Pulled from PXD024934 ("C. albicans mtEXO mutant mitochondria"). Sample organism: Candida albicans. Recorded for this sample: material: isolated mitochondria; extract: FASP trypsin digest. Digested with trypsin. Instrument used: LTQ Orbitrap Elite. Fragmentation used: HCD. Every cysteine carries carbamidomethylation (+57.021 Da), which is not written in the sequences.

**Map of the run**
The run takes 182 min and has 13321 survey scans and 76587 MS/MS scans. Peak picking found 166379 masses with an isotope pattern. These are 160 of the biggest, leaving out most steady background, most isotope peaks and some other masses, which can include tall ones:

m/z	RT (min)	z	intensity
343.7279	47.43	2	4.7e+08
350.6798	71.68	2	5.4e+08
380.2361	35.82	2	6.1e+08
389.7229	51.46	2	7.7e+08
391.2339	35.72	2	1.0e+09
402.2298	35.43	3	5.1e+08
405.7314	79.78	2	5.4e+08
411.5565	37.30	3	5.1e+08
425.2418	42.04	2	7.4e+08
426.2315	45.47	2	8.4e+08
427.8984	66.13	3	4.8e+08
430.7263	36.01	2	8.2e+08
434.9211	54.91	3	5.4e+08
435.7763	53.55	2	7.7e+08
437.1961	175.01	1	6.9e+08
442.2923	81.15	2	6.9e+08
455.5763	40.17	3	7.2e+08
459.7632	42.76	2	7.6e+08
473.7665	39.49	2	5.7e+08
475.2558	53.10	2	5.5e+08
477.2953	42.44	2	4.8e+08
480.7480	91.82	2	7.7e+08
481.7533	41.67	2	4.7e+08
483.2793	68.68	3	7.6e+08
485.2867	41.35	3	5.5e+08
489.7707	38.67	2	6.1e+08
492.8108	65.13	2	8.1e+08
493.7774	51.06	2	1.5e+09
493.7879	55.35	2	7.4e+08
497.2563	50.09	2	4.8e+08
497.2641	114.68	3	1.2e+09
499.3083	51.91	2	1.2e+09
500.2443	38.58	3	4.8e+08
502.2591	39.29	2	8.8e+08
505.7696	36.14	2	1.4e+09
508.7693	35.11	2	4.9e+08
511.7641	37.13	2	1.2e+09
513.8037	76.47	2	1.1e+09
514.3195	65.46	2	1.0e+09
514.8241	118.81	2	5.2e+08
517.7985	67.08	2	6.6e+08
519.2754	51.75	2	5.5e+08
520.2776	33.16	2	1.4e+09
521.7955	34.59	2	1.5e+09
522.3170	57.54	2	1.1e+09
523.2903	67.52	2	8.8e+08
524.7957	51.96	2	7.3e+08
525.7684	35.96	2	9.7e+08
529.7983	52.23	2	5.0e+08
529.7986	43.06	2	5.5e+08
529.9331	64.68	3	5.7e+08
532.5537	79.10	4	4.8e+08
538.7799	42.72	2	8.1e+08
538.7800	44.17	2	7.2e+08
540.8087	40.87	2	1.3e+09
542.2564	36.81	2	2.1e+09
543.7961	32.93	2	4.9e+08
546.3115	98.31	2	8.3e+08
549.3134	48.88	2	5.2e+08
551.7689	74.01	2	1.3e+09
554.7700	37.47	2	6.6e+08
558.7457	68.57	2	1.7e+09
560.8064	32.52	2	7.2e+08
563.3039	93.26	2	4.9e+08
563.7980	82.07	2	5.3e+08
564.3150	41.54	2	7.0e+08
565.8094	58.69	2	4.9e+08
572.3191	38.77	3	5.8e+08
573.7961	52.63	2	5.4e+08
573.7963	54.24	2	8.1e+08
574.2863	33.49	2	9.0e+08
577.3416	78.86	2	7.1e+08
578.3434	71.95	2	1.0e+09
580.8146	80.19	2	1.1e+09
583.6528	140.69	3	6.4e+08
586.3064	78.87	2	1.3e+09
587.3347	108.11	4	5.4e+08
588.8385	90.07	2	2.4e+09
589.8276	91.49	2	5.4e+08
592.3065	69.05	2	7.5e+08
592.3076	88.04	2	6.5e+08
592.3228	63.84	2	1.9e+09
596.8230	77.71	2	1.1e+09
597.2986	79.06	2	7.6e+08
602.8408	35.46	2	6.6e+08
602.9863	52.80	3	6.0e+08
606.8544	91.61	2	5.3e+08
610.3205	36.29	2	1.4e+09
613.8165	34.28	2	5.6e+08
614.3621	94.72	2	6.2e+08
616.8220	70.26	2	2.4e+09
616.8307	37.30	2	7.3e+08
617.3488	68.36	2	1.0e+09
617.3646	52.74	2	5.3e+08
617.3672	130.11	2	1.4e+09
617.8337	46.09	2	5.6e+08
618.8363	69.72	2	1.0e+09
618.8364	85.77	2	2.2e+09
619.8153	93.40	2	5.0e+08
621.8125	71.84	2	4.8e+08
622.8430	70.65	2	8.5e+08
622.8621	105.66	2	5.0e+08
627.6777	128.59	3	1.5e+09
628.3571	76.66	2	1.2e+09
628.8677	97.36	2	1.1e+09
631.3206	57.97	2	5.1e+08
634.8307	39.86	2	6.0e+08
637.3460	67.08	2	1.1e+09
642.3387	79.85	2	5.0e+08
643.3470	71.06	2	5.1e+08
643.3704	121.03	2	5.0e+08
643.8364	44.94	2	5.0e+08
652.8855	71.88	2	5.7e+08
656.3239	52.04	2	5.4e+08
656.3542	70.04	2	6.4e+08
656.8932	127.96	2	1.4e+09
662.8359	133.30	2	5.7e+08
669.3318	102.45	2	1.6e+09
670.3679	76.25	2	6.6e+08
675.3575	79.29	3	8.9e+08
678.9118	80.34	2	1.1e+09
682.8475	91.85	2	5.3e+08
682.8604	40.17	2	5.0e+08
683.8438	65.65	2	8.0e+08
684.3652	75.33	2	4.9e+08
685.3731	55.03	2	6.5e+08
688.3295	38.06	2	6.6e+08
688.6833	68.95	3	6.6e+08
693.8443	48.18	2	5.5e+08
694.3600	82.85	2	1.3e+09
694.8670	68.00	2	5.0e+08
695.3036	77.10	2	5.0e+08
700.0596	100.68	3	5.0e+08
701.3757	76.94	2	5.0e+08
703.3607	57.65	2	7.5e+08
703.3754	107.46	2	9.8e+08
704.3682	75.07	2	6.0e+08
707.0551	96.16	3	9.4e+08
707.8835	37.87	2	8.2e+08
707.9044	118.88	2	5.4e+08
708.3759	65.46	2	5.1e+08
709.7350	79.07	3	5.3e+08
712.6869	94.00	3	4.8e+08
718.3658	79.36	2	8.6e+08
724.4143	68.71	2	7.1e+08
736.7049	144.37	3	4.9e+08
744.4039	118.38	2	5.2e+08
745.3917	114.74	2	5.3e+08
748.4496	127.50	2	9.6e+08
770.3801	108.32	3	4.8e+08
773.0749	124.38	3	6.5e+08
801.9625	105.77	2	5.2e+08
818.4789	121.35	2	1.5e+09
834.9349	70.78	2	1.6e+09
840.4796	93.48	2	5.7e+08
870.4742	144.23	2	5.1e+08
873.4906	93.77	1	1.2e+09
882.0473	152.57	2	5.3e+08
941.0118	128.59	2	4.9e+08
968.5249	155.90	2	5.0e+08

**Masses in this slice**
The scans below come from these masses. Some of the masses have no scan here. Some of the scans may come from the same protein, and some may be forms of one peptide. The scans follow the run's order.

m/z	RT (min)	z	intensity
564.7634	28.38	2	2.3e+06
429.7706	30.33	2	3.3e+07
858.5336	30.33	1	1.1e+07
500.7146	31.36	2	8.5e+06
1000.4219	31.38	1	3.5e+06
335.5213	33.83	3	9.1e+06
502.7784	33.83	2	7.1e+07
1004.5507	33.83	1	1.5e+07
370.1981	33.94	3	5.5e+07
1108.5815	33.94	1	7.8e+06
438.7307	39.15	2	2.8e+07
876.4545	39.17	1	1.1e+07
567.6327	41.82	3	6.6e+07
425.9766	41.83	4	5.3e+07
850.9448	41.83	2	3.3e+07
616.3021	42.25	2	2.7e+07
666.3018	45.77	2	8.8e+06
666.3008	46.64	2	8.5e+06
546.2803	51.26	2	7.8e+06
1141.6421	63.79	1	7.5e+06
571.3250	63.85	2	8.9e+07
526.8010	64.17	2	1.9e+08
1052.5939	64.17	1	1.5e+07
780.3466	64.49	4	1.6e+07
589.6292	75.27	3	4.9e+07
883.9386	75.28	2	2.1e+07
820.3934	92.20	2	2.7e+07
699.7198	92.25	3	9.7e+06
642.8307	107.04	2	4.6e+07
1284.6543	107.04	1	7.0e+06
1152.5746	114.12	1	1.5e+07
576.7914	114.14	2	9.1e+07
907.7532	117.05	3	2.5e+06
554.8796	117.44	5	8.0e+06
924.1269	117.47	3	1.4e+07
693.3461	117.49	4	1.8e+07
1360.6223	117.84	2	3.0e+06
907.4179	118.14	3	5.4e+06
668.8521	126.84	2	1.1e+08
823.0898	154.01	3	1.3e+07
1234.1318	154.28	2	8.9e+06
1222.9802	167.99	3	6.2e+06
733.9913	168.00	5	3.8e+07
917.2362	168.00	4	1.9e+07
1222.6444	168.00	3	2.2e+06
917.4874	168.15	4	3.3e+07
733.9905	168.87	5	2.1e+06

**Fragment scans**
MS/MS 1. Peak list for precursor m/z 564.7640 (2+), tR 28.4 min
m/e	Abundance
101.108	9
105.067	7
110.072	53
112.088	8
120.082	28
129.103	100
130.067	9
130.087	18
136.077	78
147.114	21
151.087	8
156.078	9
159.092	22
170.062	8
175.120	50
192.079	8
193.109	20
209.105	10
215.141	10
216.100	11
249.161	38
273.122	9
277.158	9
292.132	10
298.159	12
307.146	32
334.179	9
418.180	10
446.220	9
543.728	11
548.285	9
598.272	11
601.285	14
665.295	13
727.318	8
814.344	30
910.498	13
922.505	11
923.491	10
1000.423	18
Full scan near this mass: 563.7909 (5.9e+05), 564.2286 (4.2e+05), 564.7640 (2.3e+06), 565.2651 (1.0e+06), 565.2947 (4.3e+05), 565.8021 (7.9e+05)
Fragment assignments:
101.108: a1
129.103: y1-H2O
130.087: y1-NH3
136.077: Y immonium
147.114: y1
159.092: W immonium
298.159: b2-NH3
307.146: y2
418.180: y3-NH3
598.272: y4
727.318: y5
814.344: y6
1000.423: y7
ID: KWSEYQCK
Conf.: almost certain
Protein: Ferrochelatase (HEM15, Q59U72)

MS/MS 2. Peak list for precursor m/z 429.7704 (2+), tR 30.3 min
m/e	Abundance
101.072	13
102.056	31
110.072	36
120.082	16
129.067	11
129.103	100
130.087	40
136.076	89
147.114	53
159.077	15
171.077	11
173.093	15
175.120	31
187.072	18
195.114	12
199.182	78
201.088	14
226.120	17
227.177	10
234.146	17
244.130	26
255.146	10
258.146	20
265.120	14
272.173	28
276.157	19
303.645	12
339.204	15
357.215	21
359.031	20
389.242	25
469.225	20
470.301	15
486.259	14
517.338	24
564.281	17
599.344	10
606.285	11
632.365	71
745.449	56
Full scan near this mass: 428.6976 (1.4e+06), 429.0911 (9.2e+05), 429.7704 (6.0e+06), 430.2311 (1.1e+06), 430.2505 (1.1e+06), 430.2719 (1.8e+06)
Fragment assignments:
102.056: E immonium
129.103: y1-H2O
130.087: y1-NH3
147.114: y1
199.182: a2
227.177: b2
258.146: y2-H2O
276.157: y2
357.215: internal IDK
389.242: y3
470.301: b4
486.259: internal DKLE
517.338: y4
632.365: y5
745.449: y6
ID: IIDKLEK
Conf.: almost certain
Protein: Ferrochelatase (HEM15, Q59U72)

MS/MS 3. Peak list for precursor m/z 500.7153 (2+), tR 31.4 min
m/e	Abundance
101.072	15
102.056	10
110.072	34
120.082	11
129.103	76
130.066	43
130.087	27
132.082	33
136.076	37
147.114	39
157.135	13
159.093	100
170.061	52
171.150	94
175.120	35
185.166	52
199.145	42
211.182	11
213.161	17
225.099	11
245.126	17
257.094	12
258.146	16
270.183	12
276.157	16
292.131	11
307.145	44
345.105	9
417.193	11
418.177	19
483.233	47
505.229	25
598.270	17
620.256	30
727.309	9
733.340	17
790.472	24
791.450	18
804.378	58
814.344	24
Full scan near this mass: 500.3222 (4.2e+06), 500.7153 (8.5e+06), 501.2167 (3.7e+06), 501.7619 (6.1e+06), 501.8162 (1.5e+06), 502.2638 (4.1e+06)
Relative to scan 1, this peptide measures about 128.10 Da lighter. The peaks in common include that scan's y1, y2, y4, y5 and y6.
Fragment assignments:
101.072: Q immonium
102.056: E immonium
129.103: y1-H2O
130.087: y1-NH3
136.076: Y immonium
147.114: y1
159.093: W immonium
307.145: y2
417.193: y3-H2O
418.177: y3-NH3
598.270: y4
727.309: y5
814.344: y6
ID: WSEYQCK
Conf.: almost certain
Protein: Ferrochelatase (HEM15, Q59U72)

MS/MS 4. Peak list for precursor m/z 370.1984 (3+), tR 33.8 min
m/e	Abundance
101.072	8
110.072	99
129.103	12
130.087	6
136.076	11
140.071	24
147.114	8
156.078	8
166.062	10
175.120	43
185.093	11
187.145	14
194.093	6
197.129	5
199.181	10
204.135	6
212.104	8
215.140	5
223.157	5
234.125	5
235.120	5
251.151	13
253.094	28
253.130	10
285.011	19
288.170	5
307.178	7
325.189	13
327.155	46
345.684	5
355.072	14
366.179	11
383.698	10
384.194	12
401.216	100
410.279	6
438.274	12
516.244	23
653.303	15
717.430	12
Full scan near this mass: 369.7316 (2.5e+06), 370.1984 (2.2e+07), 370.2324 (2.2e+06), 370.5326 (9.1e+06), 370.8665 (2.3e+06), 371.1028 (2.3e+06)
Fragment assignments:
101.072: a1
110.072: H immonium
175.120: y1
187.145: internal TL-CO
197.129: internal TL-H2O
212.104: b2-H2O
215.140: internal TL
223.157: internal IH-CO
251.151: internal IH
253.094: internal HD
288.170: b5-H2O²⁺
325.189: b3-H2O
327.155: y5²⁺
345.684: b6-H2O²⁺
366.179: internal IHD
383.698: y6²⁺
384.194: y3-NH3
401.216: y3
438.274: b4-H2O
516.244: y4
653.303: y5
ID: QTLIHDPER
Conf.: almost certain
Protein: Ferrochelatase (HEM15, Q59U72)

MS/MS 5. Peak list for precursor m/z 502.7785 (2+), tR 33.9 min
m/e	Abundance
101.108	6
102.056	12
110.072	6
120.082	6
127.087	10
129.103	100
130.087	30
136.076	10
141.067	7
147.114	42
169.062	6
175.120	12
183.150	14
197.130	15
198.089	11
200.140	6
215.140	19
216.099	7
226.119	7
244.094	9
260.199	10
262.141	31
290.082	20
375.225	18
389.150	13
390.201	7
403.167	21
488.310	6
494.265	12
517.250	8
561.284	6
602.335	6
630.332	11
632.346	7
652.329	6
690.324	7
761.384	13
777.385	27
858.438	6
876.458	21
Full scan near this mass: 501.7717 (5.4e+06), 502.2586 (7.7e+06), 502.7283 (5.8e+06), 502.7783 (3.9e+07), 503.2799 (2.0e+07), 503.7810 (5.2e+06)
Fragment assignments:
101.108: a1
102.056: E immonium
129.103: y1-H2O
130.087: y1-NH3
147.114: y1
262.141: y2
375.225: y3
389.150: internal VCE
403.167: internal CEI
488.310: y4
494.265: precursor-NH3²⁺
517.250: b4
602.335: a5
630.332: b5
777.385: y6
858.438: b7
876.458: y7
ID: KVCEILDK
Conf.: almost certain
Protein: Ferrochelatase (HEM15, Q59U72)

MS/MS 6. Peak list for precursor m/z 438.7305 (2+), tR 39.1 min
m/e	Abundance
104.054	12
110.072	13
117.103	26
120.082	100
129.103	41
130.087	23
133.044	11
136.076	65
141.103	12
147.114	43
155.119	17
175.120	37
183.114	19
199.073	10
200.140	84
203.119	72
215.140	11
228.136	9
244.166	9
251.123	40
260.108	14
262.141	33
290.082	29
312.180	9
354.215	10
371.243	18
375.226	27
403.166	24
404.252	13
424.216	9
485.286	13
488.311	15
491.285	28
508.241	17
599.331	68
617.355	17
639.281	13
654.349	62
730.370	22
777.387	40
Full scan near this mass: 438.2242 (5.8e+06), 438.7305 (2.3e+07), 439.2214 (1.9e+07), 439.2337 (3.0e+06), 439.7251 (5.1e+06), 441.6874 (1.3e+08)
Against scan 5, this peptide measures about 128.10 Da lighter. Recurring here: that scan's y1, y2, y3, y4 and y6.
Fragment assignments:
129.103: y1-H2O
130.087: y1-NH3
133.044: C(cam) immonium
147.114: y1
260.108: b2
262.141: y2
375.226: y3
403.166: internal CEI
488.311: y4
617.355: y5
777.387: y6
ID: VCEILDK
Conf.: almost certain
Protein: Ferrochelatase (HEM15, Q59U72)
Probably co-isolated: FMNNPVR (2+, m/z 439.22): y1 175.120, y3 371.243, y4 485.286, y5 599.331, y6 730.370

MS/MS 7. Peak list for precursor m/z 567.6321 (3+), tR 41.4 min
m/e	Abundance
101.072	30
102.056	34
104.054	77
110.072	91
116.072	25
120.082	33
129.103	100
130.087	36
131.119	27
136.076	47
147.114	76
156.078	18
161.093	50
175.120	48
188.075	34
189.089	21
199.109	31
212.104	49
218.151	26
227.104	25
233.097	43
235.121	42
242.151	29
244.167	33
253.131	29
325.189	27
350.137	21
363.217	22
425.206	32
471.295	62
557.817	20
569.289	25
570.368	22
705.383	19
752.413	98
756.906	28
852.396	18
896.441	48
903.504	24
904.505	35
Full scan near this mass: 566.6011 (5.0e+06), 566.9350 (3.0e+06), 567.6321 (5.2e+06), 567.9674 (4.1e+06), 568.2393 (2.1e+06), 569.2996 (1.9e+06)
Fragment assignments:
102.056: E immonium
110.072: H immonium
120.082: F immonium
136.076: Y immonium
161.093: a2
175.120: y1
189.089: b2
363.217: internal PHK
557.817: y9²⁺
752.413: y6
756.906: y13²⁺
ID: TSPETAPHKPYVAFR
Conf.: highly likely
Protein: Ferrochelatase (HEM15, Q59U72)

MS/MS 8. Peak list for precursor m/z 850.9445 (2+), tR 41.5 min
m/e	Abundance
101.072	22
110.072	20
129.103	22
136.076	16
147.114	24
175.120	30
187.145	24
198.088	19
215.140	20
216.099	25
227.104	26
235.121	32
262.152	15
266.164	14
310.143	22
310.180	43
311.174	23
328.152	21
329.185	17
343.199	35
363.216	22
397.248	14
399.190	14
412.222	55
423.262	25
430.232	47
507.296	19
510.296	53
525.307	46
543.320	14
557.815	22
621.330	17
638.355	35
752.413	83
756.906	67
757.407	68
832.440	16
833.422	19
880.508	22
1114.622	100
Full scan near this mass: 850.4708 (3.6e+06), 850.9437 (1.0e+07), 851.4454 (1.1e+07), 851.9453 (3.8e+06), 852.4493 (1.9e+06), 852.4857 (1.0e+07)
The same neutral mass as scan 7, at another charge and at about the same time. The peaks in common include that scan's y1, y6, y9²⁺ and y13²⁺.
Fragment assignments:
110.072: H immonium
136.076: Y immonium
175.120: y1
310.143: internal PET-H2O
328.152: internal PET
363.216: internal PHK
399.190: internal PETA
557.815: y9²⁺
752.413: y6
756.906: y13²⁺
757.407: y13²⁺+i
880.508: y7
1114.622: y9
ID: TSPETAPHKPYVAFR
Conf.: highly likely
Protein: Ferrochelatase (HEM15, Q59U72)

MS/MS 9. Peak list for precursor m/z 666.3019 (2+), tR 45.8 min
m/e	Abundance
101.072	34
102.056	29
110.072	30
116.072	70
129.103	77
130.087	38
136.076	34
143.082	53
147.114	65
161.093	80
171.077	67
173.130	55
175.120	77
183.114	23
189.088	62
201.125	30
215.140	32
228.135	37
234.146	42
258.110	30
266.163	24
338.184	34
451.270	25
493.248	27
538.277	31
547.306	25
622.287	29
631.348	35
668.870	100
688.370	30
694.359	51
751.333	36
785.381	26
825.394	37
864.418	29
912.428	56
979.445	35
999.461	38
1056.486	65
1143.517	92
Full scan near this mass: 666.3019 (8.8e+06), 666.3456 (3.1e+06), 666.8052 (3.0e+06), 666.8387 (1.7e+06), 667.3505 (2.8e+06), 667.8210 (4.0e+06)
Fragment assignments:
102.056: E immonium
136.076: Y immonium
161.093: a2
171.077: b2-H2O
175.120: y1
189.088: b2
258.110: b3-H2O
338.184: y2
451.270: y3
694.359: y5
825.394: y6
912.428: y7
999.461: y8
1056.486: y9
1143.517: y10
ID: STSGSSMNELYR
Conf.: almost certain
Protein: Ferrochelatase (HEM15, Q59U72)

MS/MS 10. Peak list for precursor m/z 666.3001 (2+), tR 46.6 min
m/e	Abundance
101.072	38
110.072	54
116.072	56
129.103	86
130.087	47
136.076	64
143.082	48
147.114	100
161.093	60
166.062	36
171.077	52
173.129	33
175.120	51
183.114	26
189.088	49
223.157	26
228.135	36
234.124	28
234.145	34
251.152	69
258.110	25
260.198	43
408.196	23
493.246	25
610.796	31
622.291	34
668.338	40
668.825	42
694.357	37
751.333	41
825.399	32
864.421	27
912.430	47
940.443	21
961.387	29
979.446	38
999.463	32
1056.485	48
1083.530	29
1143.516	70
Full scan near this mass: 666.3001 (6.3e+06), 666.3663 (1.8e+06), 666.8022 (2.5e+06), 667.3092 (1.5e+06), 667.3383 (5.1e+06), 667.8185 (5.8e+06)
Same precursor as scan 9. The peaks in common include scan 9's b2, y1, y5, y6, y7, y8, y9 and y10.
Fragment assignments:
136.076: Y immonium
161.093: a2
171.077: b2-H2O
175.120: y1
189.088: b2
258.110: b3-H2O
694.357: y5
825.399: y6
912.430: y7
999.463: y8
1056.485: y9
1143.516: y10
ID: STSGSSMNELYR
Conf.: almost certain
Protein: Ferrochelatase (HEM15, Q59U72)

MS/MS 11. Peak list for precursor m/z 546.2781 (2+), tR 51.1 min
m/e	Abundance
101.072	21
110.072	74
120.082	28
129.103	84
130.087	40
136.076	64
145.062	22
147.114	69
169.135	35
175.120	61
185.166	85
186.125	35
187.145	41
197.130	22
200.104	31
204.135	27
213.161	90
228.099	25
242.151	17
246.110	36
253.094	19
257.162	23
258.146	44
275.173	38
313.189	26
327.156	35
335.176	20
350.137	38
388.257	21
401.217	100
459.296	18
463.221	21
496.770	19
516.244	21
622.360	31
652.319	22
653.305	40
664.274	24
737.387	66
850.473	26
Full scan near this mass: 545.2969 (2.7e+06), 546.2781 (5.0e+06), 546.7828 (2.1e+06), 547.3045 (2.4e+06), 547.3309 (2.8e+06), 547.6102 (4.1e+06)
Relative to scan 4, this peptide measures about 17.03 Da lighter. Shared peaks include scan 4's y1, y3, y4, y5 and y5²⁺.
Fragment assignments:
101.072: Q immonium
110.072: H immonium
175.120: y1
327.156: y5²⁺
401.217: y3
516.244: y4
653.305: y5
ID: [-17.0265]-QTLIHDPER
Conf.: almost certain
Protein: Ferrochelatase (HEM15, Q59U72)

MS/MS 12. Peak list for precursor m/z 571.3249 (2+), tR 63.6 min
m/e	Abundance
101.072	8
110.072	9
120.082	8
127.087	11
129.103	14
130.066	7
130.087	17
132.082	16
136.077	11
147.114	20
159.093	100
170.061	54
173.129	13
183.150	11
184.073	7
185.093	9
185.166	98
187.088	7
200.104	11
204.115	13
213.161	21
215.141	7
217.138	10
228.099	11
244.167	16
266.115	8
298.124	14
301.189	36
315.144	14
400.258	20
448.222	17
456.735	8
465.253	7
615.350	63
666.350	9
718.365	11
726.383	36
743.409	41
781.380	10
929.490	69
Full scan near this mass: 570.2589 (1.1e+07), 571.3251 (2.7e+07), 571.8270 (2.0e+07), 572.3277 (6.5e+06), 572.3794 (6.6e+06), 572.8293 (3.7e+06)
Fragment assignments:
101.072: Q immonium
129.103: y1-H2O
130.087: y1-NH3
147.114: y1
159.093: W immonium
185.166: a2
213.161: b2
244.167: y2
301.189: y3
315.144: internal WQ
400.258: y4
456.735: y8-NH3²⁺
465.253: y8²⁺
615.350: y6
726.383: y7-NH3
743.409: y7
929.490: y8
ID: LVWQSQVGPK
Conf.: almost certain
Protein: Ferrochelatase (HEM15, Q59U72)

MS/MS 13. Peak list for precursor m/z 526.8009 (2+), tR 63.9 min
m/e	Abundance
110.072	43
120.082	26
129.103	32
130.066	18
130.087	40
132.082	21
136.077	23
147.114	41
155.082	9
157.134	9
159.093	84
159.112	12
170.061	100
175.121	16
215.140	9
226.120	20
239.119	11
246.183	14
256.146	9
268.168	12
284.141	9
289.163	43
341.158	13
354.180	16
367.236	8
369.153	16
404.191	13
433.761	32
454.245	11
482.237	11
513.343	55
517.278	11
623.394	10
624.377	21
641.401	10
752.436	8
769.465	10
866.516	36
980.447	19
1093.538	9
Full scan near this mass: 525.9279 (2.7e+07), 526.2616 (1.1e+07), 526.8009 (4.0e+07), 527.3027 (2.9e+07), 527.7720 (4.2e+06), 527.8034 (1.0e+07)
Fragment assignments:
129.103: y1-H2O
130.087: y1-NH3
147.114: y1
155.082: internal PG
159.093: W immonium
226.120: internal PQ
246.183: y2
256.146: a2
268.168: internal PGL
284.141: b2
354.180: internal PQQ
367.236: internal PGLV
433.761: y8²⁺
513.343: y5
624.377: y6-NH3
641.401: y6
752.436: y7-NH3
769.465: y7
866.516: y8
ID: WPQQPGLVK
Conf.: almost certain
Protein: Ferrochelatase (HEM15, Q59U72)
Probably co-isolated: IGSSHISFNDIDNR (3+, m/z 525.59): y1 175.121, y2 289.163, y3 404.191, b5 482.237, y4 517.278, y8 980.447, y9 1093.538

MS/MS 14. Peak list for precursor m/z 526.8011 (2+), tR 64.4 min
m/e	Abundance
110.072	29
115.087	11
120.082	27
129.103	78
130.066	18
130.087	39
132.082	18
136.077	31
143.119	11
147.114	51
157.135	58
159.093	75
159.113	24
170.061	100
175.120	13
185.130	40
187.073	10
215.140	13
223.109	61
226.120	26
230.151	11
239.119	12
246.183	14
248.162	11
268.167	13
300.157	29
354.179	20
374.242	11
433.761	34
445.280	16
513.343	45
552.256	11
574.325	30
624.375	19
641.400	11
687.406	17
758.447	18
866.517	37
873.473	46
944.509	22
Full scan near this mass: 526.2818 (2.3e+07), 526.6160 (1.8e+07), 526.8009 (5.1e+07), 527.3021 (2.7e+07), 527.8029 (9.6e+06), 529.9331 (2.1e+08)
Same precursor as scan 13. Shared peaks include that scan's y1, y2, y5, y6, y8 and y8²⁺.
Fragment assignments:
129.103: y1-H2O
130.087: y1-NH3
147.114: y1
159.093: W immonium
246.183: y2
268.167: internal PGL
354.179: internal PQQ
433.761: y8²⁺
513.343: y5
624.375: y6-NH3
641.400: y6
866.517: y8
ID: WPQQPGLVK
Conf.: almost certain
Protein: Ferrochelatase (HEM15, Q59U72)

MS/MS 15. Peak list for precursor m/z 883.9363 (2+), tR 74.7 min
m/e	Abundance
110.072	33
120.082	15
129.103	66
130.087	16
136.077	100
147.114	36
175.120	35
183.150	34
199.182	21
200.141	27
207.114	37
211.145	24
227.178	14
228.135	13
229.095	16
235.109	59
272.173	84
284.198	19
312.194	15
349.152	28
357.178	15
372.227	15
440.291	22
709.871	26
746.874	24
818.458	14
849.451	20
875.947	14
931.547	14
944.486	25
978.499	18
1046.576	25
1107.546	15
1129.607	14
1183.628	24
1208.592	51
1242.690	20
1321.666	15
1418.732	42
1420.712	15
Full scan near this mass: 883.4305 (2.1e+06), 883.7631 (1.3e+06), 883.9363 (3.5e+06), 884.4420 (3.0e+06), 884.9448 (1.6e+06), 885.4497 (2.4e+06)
Fragment assignments:
129.103: y1-H2O
130.087: y1-NH3
136.077: Y immonium
147.114: y1
183.150: internal PL-CO
200.141: internal LN-CO
207.114: a2
211.145: internal PL
228.135: internal LN
235.109: b2
312.194: internal PLT
349.152: b3
709.871: y12²⁺
849.451: y7
978.499: y8
1107.546: y9
1208.592: y10
1321.666: y11
1418.732: y12
ID: YANPLTEETLNDMKK
Conf.: almost certain
Protein: Ferrochelatase (HEM15, Q59U72)

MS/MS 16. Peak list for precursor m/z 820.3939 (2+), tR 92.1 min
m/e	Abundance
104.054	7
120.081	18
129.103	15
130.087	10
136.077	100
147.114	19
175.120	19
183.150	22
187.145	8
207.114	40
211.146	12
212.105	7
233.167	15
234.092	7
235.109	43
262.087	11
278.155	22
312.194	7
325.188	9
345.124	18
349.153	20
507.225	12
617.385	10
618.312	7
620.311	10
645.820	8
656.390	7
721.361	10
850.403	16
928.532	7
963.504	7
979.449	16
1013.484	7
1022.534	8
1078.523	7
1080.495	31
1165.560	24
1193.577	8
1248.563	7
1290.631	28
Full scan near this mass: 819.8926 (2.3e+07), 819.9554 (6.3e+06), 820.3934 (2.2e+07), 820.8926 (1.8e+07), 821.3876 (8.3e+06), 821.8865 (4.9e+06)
Fragment assignments:
104.054: M immonium
129.103: y1-H2O
130.087: y1-NH3
136.077: Y immonium
147.114: y1
183.150: internal PL-CO
207.114: a2
211.146: internal PL
212.105: internal NP
235.109: b2
278.155: y2
312.194: internal PLT
325.188: internal NPL
349.153: b3
507.225: y4
620.311: y5
645.820: y11²⁺
721.361: y6
850.403: y7
979.449: y8
1080.495: y9
1193.577: y10
1290.631: y11
ID: YANPLTEETLNDMK as its M+1 isotope
Conf.: almost certain
Protein: Ferrochelatase (HEM15, Q59U72)

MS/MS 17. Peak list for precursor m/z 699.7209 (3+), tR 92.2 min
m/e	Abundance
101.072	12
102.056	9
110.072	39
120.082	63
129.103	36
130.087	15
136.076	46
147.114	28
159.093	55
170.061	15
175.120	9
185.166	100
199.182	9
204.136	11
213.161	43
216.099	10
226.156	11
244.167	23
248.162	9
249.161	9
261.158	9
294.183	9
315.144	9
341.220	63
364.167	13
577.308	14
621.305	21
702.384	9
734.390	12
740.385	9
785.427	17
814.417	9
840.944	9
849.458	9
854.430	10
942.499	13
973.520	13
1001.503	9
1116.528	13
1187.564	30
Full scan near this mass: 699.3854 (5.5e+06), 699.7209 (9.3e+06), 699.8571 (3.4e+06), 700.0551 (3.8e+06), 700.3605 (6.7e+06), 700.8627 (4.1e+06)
Fragment assignments:
101.072: Q immonium
129.103: y1-H2O
130.087: y1-NH3
147.114: y1
185.166: a2
213.161: b2
785.427: y15²⁺
840.944: y16-NH3²⁺
849.458: y16²⁺
942.499: y17²⁺
973.520: y9
ID: LVWQSQVGPKPWLGGQTSK as its M+1 isotope
Conf.: highly likely
Protein: Ferrochelatase (HEM15, Q59U72)

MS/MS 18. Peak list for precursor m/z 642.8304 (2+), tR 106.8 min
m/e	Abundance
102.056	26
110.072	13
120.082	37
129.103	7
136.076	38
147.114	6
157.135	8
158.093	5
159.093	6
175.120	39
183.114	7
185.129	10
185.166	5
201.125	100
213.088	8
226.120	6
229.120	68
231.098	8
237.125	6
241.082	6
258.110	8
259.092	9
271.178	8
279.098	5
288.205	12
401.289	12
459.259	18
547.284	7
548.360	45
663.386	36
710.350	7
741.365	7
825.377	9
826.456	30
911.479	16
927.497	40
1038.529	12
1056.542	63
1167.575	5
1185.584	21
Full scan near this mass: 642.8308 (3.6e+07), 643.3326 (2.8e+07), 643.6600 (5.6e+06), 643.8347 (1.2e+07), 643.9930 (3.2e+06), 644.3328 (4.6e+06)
Fragment assignments:
102.056: E immonium
120.082: F immonium
136.076: Y immonium
158.093: y1-NH3
175.120: y1
201.125: a2
213.088: internal ET-H2O
229.120: b2
231.098: internal ET
241.082: internal EE-H2O
259.092: internal EE
271.178: y2-NH3
279.098: internal YD
288.205: y2
401.289: y3
548.360: y4
663.386: y5
826.456: y6
927.497: y7
1038.529: y8-H2O
1056.542: y8
1167.575: y9-H2O
1185.584: y9
ID: VEETYDFLLR
Conf.: almost certain
Protein: Ferrochelatase (HEM15, Q59U72)

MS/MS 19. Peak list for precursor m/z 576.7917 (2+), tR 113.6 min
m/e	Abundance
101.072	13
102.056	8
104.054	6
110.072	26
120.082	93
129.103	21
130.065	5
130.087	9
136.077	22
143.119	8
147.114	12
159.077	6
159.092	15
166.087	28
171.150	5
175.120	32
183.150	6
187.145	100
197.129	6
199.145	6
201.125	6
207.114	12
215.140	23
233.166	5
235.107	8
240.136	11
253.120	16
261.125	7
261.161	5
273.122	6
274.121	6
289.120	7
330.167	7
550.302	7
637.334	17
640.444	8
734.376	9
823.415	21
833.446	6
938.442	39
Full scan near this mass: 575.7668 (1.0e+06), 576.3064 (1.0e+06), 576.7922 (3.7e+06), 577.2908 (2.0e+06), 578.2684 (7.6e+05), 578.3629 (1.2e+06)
Fragment assignments:
120.082: F immonium
159.092: W immonium
175.120: y1
187.145: a2
197.129: b2-H2O
207.114: internal SF-CO
215.140: b2
233.166: internal FI-CO
235.107: internal SF
261.161: internal FI
273.122: y2-NH3
274.121: internal WS
330.167: b3
550.302: y4
637.334: y5
823.415: y6
938.442: y7
ID: TIDWSFIDR
Conf.: almost certain
Protein: Ferrochelatase (HEM15, Q59U72)

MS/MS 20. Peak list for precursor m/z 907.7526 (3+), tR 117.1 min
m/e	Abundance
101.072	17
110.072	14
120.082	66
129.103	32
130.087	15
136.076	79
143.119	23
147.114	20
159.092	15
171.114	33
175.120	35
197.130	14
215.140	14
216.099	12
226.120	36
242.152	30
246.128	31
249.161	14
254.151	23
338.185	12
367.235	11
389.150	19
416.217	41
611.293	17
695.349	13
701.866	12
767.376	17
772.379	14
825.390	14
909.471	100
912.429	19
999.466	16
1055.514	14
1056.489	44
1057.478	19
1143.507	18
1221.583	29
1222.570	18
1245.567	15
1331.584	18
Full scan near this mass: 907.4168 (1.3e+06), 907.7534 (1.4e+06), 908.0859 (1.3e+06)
Fragment assignments:
101.072: Q immonium
120.082: F immonium
136.076: Y immonium
143.119: a2
171.114: b2
175.120: y1
216.099: internal SQ
226.120: internal PQ
242.152: b3
338.185: y2
767.376: b7
825.390: y6
912.429: y7
999.466: y8
1056.489: y9
1143.507: y10
1331.584: y12
ID: AVAFSQYPQFSYSTSGSSMNELYR as its M+1 isotope
Conf.: highly likely
Protein: Ferrochelatase (HEM15, Q59U72)

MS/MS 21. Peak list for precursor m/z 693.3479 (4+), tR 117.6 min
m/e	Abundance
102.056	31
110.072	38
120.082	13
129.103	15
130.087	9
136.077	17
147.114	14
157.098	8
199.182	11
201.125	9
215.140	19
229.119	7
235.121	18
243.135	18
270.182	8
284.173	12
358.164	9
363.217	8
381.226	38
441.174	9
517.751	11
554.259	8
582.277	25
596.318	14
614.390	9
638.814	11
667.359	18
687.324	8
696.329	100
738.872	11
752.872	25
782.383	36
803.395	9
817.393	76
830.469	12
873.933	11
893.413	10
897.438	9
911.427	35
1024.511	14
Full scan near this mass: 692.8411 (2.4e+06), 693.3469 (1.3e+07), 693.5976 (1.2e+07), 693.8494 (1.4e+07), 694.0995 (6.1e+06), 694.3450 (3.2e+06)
Fragment assignments:
102.056: E immonium
110.072: H immonium
129.103: y1-H2O
130.087: y1-NH3
147.114: y1
201.125: internal LD-CO
215.140: internal TL
229.119: internal LD
235.121: internal PH
243.135: internal IE
284.173: y2
358.164: internal ELD
363.217: y3-H2O
381.226: y3
441.174: b4
517.751: b9²⁺
554.259: b5
582.277: b10²⁺
596.318: y5
638.814: b11²⁺
667.359: y6
687.324: b12-H2O²⁺
696.329: b12²⁺
738.872: y13-H2O²⁺
752.872: b13²⁺
782.383: y7
817.393: b14²⁺
873.933: b15²⁺
893.413: y8-H2O
897.438: b8
911.427: y8
1024.511: y9
ID: TSDHIETLHELDIEILEDATNPHK
Conf.: almost certain
Protein: Ferrochelatase (HEM15, Q59U72)

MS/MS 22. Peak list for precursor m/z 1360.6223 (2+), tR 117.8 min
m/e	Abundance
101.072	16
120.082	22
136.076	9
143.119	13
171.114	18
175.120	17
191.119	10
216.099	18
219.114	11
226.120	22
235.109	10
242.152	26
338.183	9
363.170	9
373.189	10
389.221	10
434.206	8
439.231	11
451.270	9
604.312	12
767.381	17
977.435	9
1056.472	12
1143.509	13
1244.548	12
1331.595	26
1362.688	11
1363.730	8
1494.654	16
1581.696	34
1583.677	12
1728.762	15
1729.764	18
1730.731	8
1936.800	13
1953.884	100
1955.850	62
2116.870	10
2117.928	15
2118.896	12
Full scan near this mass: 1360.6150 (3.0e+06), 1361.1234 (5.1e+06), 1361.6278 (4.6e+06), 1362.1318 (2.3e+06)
Relative to scan 9, this peptide measures about 1388.64 Da heavier. Shared peaks include scan 9's y1, y2, y3, y9 and y10.
Fragment assignments:
101.072: Q immonium
120.082: F immonium
136.076: Y immonium
143.119: a2
171.114: b2
175.120: y1
191.119: internal AF-CO
216.099: internal SQ
219.114: internal AF
226.120: internal PQ
235.109: internal FS
242.152: b3
338.183: y2
363.170: internal FSQ
373.189: internal PQF
389.221: b4
434.206: internal AFSQ
451.270: y3
604.312: b6
767.381: b7
977.435: y17²⁺
1056.472: y9
1143.509: y10
1244.548: y11
1331.595: y12
1494.654: y13
1581.696: y14
1728.762: y15
1729.764: y15+i
1953.884: y17
ID: AVAFSQYPQFSYSTSGSSMNELYR
Conf.: almost certain
Protein: Ferrochelatase (HEM15, Q59U72)

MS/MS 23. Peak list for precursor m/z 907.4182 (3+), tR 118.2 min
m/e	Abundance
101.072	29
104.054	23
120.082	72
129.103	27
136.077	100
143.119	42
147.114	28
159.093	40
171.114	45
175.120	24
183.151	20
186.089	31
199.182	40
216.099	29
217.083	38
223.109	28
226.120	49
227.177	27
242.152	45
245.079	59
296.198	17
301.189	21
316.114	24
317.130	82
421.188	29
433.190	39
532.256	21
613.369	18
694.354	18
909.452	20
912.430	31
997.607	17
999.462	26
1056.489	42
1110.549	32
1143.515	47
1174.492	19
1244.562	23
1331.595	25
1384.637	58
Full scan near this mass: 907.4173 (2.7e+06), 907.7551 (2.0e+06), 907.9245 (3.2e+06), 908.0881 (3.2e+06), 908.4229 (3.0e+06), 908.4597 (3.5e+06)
The same neutral mass as scan 22, in a different charge state and at about the same time. Recurring here: that scan's b2, b3, y1, y9, y10, y11 and y12.
Fragment assignments:
101.072: Q immonium
104.054: M immonium
120.082: F immonium
136.077: Y immonium
143.119: a2
171.114: b2
175.120: y1
216.099: internal SQ
226.120: internal PQ
242.152: b3
694.354: y5
912.430: y7
999.462: y8
1056.489: y9
1143.515: y10
1244.562: y11
1331.595: y12
ID: AVAFSQYPQFSYSTSGSSMNELYR
Conf.: highly likely
Protein: Ferrochelatase (HEM15, Q59U72)

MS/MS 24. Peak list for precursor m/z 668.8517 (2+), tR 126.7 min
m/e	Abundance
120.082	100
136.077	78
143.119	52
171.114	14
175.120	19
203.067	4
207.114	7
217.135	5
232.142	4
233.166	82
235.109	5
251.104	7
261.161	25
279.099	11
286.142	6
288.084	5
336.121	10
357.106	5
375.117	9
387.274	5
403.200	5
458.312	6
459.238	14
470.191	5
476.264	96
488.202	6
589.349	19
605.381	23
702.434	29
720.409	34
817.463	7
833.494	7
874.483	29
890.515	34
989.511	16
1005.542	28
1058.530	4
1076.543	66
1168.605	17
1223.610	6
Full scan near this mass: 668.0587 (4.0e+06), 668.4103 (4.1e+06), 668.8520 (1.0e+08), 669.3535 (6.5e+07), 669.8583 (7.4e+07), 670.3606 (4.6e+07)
Fragment assignments:
120.082: F immonium
175.120: y1
203.067: internal SD
207.114: internal FS-CO
232.142: y2
233.166: a2
235.109: internal FS
261.161: b2
286.142: internal GDL
288.084: internal DGD
375.117: internal SDGD
459.238: y4-NH3
476.264: y4
589.349: y5
702.434: y6
817.463: y7
874.483: y8
989.511: y9
1058.530: y10-H2O
1076.543: y10
1223.610: y11
ID: LFSDGDLIPFGR
Conf.: almost certain
Protein: Ferrochelatase (HEM15, Q59U72)

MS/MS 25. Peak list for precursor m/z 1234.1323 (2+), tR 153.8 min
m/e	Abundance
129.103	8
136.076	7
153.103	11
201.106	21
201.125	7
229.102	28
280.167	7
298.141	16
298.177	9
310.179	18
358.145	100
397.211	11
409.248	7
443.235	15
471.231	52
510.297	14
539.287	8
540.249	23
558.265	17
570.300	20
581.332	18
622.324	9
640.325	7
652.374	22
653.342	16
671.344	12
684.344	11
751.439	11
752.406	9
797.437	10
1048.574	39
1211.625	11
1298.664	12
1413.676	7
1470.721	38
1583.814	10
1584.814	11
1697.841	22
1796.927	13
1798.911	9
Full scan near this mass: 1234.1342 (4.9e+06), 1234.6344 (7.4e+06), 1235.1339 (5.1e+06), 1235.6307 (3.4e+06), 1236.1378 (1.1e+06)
Fragment assignments:
129.103: y1-H2O
136.076: Y immonium
201.106: internal PM-CO
201.125: b2
229.102: internal PM
280.167: b3-H2O
298.141: internal PAE
298.177: b3
310.179: y2
358.145: internal PME
397.211: internal PAEV
409.248: y3
471.231: internal LPME
510.297: y4
539.287: internal PAEVAA
540.249: b5-H2O
558.265: b5
570.300: internal PMEIV
581.332: y5
652.374: y6
653.342: b6-H2O
671.344: b6
684.344: internal PMEIVN
751.439: y7
752.406: b7-H2O
1048.574: y10
1211.625: y11
1298.664: y12
1413.676: y13
1470.721: y14
1583.814: y15
1584.814: y15+i
1697.841: y16
1796.927: y17
ID: SLPMEIVNLGDSYPAEVAATVYK
Conf.: almost certain
Protein: Ferrochelatase (HEM15, Q59U72)

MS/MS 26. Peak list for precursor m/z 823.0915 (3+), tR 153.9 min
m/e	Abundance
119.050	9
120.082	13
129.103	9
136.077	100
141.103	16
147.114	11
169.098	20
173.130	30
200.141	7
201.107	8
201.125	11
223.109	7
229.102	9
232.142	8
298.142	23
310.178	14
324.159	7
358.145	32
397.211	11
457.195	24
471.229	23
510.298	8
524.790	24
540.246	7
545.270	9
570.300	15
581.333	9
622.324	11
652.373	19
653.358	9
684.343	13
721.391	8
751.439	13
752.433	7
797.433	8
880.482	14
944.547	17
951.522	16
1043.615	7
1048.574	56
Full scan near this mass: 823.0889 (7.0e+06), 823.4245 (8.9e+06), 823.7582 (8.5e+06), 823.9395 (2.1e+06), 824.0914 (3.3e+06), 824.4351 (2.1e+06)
Same neutral mass as scan 25, in a different charge state and at about the same time. The peaks in common include scan 25's b2, y2, y4, y5, y6, y7 and y10.
Fragment assignments:
129.103: y1-H2O
136.077: Y immonium
141.103: internal PA-CO
147.114: y1
169.098: internal PA
173.130: a2
201.107: internal PM-CO
201.125: b2
229.102: internal PM
298.142: internal PAE
310.178: y2
358.145: internal PME
397.211: internal PAEV
471.229: internal LPME
510.298: y4
524.790: y10²⁺
570.300: internal PMEIV
581.333: y5
652.373: y6
684.343: internal PMEIVN
751.439: y7
880.482: y8
951.522: y9
1048.574: y10
ID: SLPMEIVNLGDSYPAEVAATVYK
Conf.: highly likely
Protein: Ferrochelatase (HEM15, Q59U72)

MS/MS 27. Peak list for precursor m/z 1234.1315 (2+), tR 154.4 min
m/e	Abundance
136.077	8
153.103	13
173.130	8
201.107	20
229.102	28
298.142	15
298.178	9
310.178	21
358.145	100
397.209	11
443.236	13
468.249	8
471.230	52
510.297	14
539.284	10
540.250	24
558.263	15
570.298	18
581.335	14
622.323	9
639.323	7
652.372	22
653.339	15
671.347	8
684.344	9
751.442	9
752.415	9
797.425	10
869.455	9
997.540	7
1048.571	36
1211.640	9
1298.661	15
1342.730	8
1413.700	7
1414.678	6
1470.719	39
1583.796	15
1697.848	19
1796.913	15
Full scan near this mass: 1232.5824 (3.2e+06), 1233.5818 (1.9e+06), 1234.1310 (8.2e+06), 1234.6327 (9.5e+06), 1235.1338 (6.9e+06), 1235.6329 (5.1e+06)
Same precursor as scan 25. The peaks in common include that scan's y10, y11, y12, y13, y14, y15, y16 and y17.
Fragment assignments:
136.077: Y immonium
173.130: a2
201.107: internal PM-CO
229.102: internal PM
298.142: internal PAE
298.178: b3
310.178: y2
358.145: internal PME
397.209: internal PAEV
468.249: internal PAEVA
471.230: internal LPME
510.297: y4
539.284: internal PAEVAA
540.250: b5-H2O
558.263: b5
570.298: internal PMEIV
581.335: y5
652.372: y6
653.339: b6-H2O
671.347: b6
684.344: internal PMEIVN
751.442: y7
752.415: b7-H2O
997.540: b9
1048.571: y10
1211.640: y11
1298.661: y12
1413.700: y13
1470.719: y14
1583.796: y15
1697.848: y16
1796.913: y17
ID: SLPMEIVNLGDSYPAEVAATVYK
Conf.: almost certain
Protein: Ferrochelatase (HEM15, Q59U72)

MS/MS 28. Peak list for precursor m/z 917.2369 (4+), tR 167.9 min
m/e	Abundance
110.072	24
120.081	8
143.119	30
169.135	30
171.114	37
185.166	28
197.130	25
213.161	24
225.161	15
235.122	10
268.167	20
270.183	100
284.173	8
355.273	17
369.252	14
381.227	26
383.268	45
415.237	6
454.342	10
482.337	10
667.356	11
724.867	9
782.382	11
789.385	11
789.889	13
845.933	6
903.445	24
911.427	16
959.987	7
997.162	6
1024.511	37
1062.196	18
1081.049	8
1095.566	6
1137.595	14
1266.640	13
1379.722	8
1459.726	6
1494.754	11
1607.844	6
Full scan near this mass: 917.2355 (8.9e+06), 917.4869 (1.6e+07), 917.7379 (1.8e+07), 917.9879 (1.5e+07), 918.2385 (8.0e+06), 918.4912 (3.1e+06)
Compared with scan 21, the neutral mass is about 895.56 Da heavier. The peaks in common include scan 21's y2, y3, y6, y7, y8 and y9.
Fragment assignments:
110.072: H immonium
120.081: F immonium
143.119: a2
169.135: internal VP-CO
171.114: b2
185.166: internal IV-CO
197.130: internal VP
213.161: internal IV
235.122: internal PH
268.167: internal PVA
270.183: b3
284.173: y2
355.273: a4
381.227: y3
383.268: b4
415.237: internal PVAF
454.342: a5
482.337: b5
667.356: y6
782.382: y7
911.427: y8
1024.511: y9
1062.196: y28³⁺
1137.595: y10
1266.640: y11
1379.722: y12
1494.754: y13
1607.844: y14
ID: GIVLVPVAFTSDHIETLHELDIEILEDATNPHK
Conf.: highly likely
Protein: Ferrochelatase (HEM15, Q59U72)

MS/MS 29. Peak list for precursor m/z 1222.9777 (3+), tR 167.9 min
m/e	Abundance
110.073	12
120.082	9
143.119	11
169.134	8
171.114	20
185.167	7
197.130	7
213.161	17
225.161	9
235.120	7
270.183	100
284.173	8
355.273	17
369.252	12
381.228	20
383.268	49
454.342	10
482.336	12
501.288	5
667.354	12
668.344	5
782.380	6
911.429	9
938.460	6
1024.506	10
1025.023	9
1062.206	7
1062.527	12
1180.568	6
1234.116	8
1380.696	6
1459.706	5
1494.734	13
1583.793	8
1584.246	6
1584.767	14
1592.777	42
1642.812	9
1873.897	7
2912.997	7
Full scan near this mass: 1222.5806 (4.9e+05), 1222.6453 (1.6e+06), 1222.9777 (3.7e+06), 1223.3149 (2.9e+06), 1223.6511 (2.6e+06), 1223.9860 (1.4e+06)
Fragment assignments:
110.073: H immonium
120.082: F immonium
143.119: a2
169.134: internal VP-CO
171.114: b2
185.167: internal IV-CO
197.130: internal VP
213.161: internal IV
235.120: internal PH
270.183: b3
284.173: y2
355.273: a4
381.228: y3
383.268: b4
454.342: a5
482.336: b5
667.354: y6
782.380: y7
911.429: y8
1024.506: y9
1234.116: y21²⁺
1494.734: y13
1583.793: y28-H2O²⁺
1592.777: y28²⁺
1873.897: y16
ID: GIVLVPVAFTSDHIETLHELDIEILEDATNPHK as its M+1 isotope
Conf.: highly likely
Protein: Ferrochelatase (HEM15, Q59U72)

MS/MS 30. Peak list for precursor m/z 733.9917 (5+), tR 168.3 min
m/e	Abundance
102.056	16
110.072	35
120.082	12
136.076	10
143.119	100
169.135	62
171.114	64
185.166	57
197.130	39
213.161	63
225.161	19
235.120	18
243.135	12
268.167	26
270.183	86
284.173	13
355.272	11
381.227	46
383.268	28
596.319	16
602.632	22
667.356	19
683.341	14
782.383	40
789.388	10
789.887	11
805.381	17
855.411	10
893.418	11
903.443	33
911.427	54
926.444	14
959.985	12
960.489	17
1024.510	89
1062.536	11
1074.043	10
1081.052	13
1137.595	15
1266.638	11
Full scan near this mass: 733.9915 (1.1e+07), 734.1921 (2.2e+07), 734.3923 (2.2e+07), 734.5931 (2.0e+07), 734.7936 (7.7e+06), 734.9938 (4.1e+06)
The same neutral mass as scan 28, in a different charge state and at about the same time. The peaks in common include scan 28's y2, y3, y6, y7, y8, y9, y10 and y11.
Fragment assignments:
102.056: E immonium
110.072: H immonium
120.082: F immonium
143.119: a2
169.135: internal VP-CO
171.114: b2
185.166: internal IV-CO
197.130: internal VP
213.161: internal IV
235.120: internal PH
243.135: internal IE
268.167: internal PVA
270.183: b3
284.173: y2
355.272: a4
381.227: y3
383.268: b4
596.319: y5
667.356: y6
782.383: y7
893.418: y8-H2O
911.427: y8
1024.510: y9
1137.595: y10
1266.638: y11
ID: GIVLVPVAFTSDHIETLHELDIEILEDATNPHK
Conf.: highly likely
Protein: Ferrochelatase (HEM15, Q59U72)

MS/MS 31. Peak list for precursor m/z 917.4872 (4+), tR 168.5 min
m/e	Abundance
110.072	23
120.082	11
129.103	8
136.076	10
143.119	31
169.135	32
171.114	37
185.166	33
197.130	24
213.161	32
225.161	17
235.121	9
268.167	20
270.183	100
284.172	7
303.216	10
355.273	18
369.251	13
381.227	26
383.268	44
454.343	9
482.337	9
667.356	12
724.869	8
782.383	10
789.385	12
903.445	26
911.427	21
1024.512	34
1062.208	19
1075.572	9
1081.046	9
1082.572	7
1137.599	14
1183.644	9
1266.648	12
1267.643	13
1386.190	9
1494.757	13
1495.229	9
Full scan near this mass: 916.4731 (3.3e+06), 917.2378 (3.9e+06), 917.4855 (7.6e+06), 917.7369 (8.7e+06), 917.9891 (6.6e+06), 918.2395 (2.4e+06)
Fragment assignments:
110.072: H immonium
120.082: F immonium
129.103: y1-H2O
143.119: a2
169.135: internal VP-CO
171.114: b2
185.166: internal IV-CO
197.130: internal VP
213.161: internal IV
235.121: internal PH
268.167: internal PVA
270.183: b3
284.172: y2
355.273: a4
381.227: y3
383.268: b4
454.343: a5
482.337: b5
667.356: y6
782.383: y7
911.427: y8
1024.512: y9
1062.208: y28³⁺
1137.599: y10
1266.648: y11
1267.643: y11+i
1494.757: y13
ID: GIVLVPVAFTSDHIETLHELDIEILEDATNPHK as its M+1 isotope
Conf.: highly likely
Protein: Ferrochelatase (HEM15, Q59U72)

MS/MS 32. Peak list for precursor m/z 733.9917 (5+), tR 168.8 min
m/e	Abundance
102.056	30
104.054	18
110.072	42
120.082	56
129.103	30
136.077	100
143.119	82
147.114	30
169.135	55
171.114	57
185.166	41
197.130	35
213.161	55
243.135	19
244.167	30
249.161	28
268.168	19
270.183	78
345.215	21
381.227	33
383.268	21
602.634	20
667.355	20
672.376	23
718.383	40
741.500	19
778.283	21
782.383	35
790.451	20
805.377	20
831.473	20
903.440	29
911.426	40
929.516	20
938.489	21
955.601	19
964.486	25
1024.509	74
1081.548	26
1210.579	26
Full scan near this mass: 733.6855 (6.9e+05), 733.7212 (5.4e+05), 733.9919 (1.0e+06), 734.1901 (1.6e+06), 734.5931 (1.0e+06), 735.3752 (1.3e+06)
Same precursor as scan 30. The peaks in common include scan 30's b2, b3, b4, y3, y6, y7, y8 and y9.
Fragment assignments:
102.056: E immonium
110.072: H immonium
120.082: F immonium
129.103: y1-H2O
143.119: a2
147.114: y1
169.135: internal VP-CO
171.114: b2
185.166: internal IV-CO
197.130: internal VP
213.161: internal IV
243.135: internal IE
268.168: internal PVA
270.183: b3
381.227: y3
383.268: b4
667.355: y6
782.383: y7
911.426: y8
1024.509: y9
ID: GIVLVPVAFTSDHIETLHELDIEILEDATNPHK
Conf.: highly likely
Protein: Ferrochelatase (HEM15, Q59U72)

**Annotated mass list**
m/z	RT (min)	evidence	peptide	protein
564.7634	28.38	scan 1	KWSEYQCK	HEM15
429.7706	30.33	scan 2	IIDKLEK	HEM15
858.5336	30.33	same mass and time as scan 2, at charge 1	IIDKLEK	HEM15
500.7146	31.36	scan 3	WSEYQCK	HEM15
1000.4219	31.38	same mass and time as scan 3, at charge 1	WSEYQCK	HEM15
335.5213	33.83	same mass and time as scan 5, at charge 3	KVCEILDK	HEM15
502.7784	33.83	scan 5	KVCEILDK	HEM15
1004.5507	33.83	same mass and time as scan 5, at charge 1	KVCEILDK	HEM15
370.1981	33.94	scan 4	QTLIHDPER	HEM15
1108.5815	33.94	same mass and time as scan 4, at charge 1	QTLIHDPER	HEM15
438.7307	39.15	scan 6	VCEILDK	HEM15
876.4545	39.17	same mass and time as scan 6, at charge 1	VCEILDK	HEM15
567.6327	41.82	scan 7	TSPETAPHKPYVAFR	HEM15
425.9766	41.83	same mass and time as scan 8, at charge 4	TSPETAPHKPYVAFR	HEM15
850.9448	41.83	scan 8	TSPETAPHKPYVAFR	HEM15
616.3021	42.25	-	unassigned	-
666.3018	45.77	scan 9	STSGSSMNELYR	HEM15
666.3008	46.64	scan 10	STSGSSMNELYR	HEM15
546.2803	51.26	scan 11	[-17.0265]-QTLIHDPER	HEM15
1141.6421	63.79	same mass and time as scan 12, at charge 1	LVWQSQVGPK	HEM15
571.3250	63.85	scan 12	LVWQSQVGPK	HEM15
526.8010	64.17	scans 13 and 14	WPQQPGLVK	HEM15
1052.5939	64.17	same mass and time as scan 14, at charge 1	WPQQPGLVK	HEM15
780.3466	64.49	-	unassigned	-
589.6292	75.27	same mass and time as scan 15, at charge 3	YANPLTEETLNDMKK	HEM15
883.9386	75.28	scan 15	YANPLTEETLNDMKK	HEM15
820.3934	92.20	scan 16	YANPLTEETLNDMK as its M+1 isotope	HEM15
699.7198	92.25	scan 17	LVWQSQVGPKPWLGGQTSK as its M+1 isotope	HEM15
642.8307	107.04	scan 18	VEETYDFLLR	HEM15
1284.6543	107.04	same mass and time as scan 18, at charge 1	VEETYDFLLR	HEM15
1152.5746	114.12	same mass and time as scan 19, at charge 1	TIDWSFIDR	HEM15
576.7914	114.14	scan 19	TIDWSFIDR	HEM15
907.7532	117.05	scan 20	AVAFSQYPQFSYSTSGSSMNELYR as its M+1 isotope	HEM15
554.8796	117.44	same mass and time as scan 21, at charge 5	TSDHIETLHELDIEILEDATNPHK	HEM15
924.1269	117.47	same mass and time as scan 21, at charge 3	TSDHIETLHELDIEILEDATNPHK	HEM15
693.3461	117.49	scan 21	TSDHIETLHELDIEILEDATNPHK	HEM15
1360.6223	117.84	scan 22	AVAFSQYPQFSYSTSGSSMNELYR	HEM15
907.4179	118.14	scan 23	AVAFSQYPQFSYSTSGSSMNELYR	HEM15
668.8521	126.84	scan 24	LFSDGDLIPFGR	HEM15
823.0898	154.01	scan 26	SLPMEIVNLGDSYPAEVAATVYK	HEM15
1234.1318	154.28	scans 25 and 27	SLPMEIVNLGDSYPAEVAATVYK	HEM15
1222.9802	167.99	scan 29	GIVLVPVAFTSDHIETLHELDIEILEDATNPHK as its M+1 isotope	HEM15
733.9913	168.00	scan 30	GIVLVPVAFTSDHIETLHELDIEILEDATNPHK	HEM15
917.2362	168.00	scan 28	GIVLVPVAFTSDHIETLHELDIEILEDATNPHK	HEM15
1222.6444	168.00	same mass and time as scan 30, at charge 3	GIVLVPVAFTSDHIETLHELDIEILEDATNPHK	HEM15
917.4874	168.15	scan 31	GIVLVPVAFTSDHIETLHELDIEILEDATNPHK as its M+1 isotope	HEM15
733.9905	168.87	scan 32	GIVLVPVAFTSDHIETLHELDIEILEDATNPHK	HEM15

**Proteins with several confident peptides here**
- Scans 1, 2, 3, 4, 5, 6, 7, 8, 9, 10, 11, 12, 13, 14, 15, 16, 17, 18, 19, 20, 21, 22, 23, 24, 25, 26, 27, 28, 29, 30, 31 and 32: 20 peptides of Ferrochelatase (HEM15, Q59U72). These scans cover residues 43-64, 96-141, 147-197, 226-248, 261-286 and 292-324 of its 386 residues.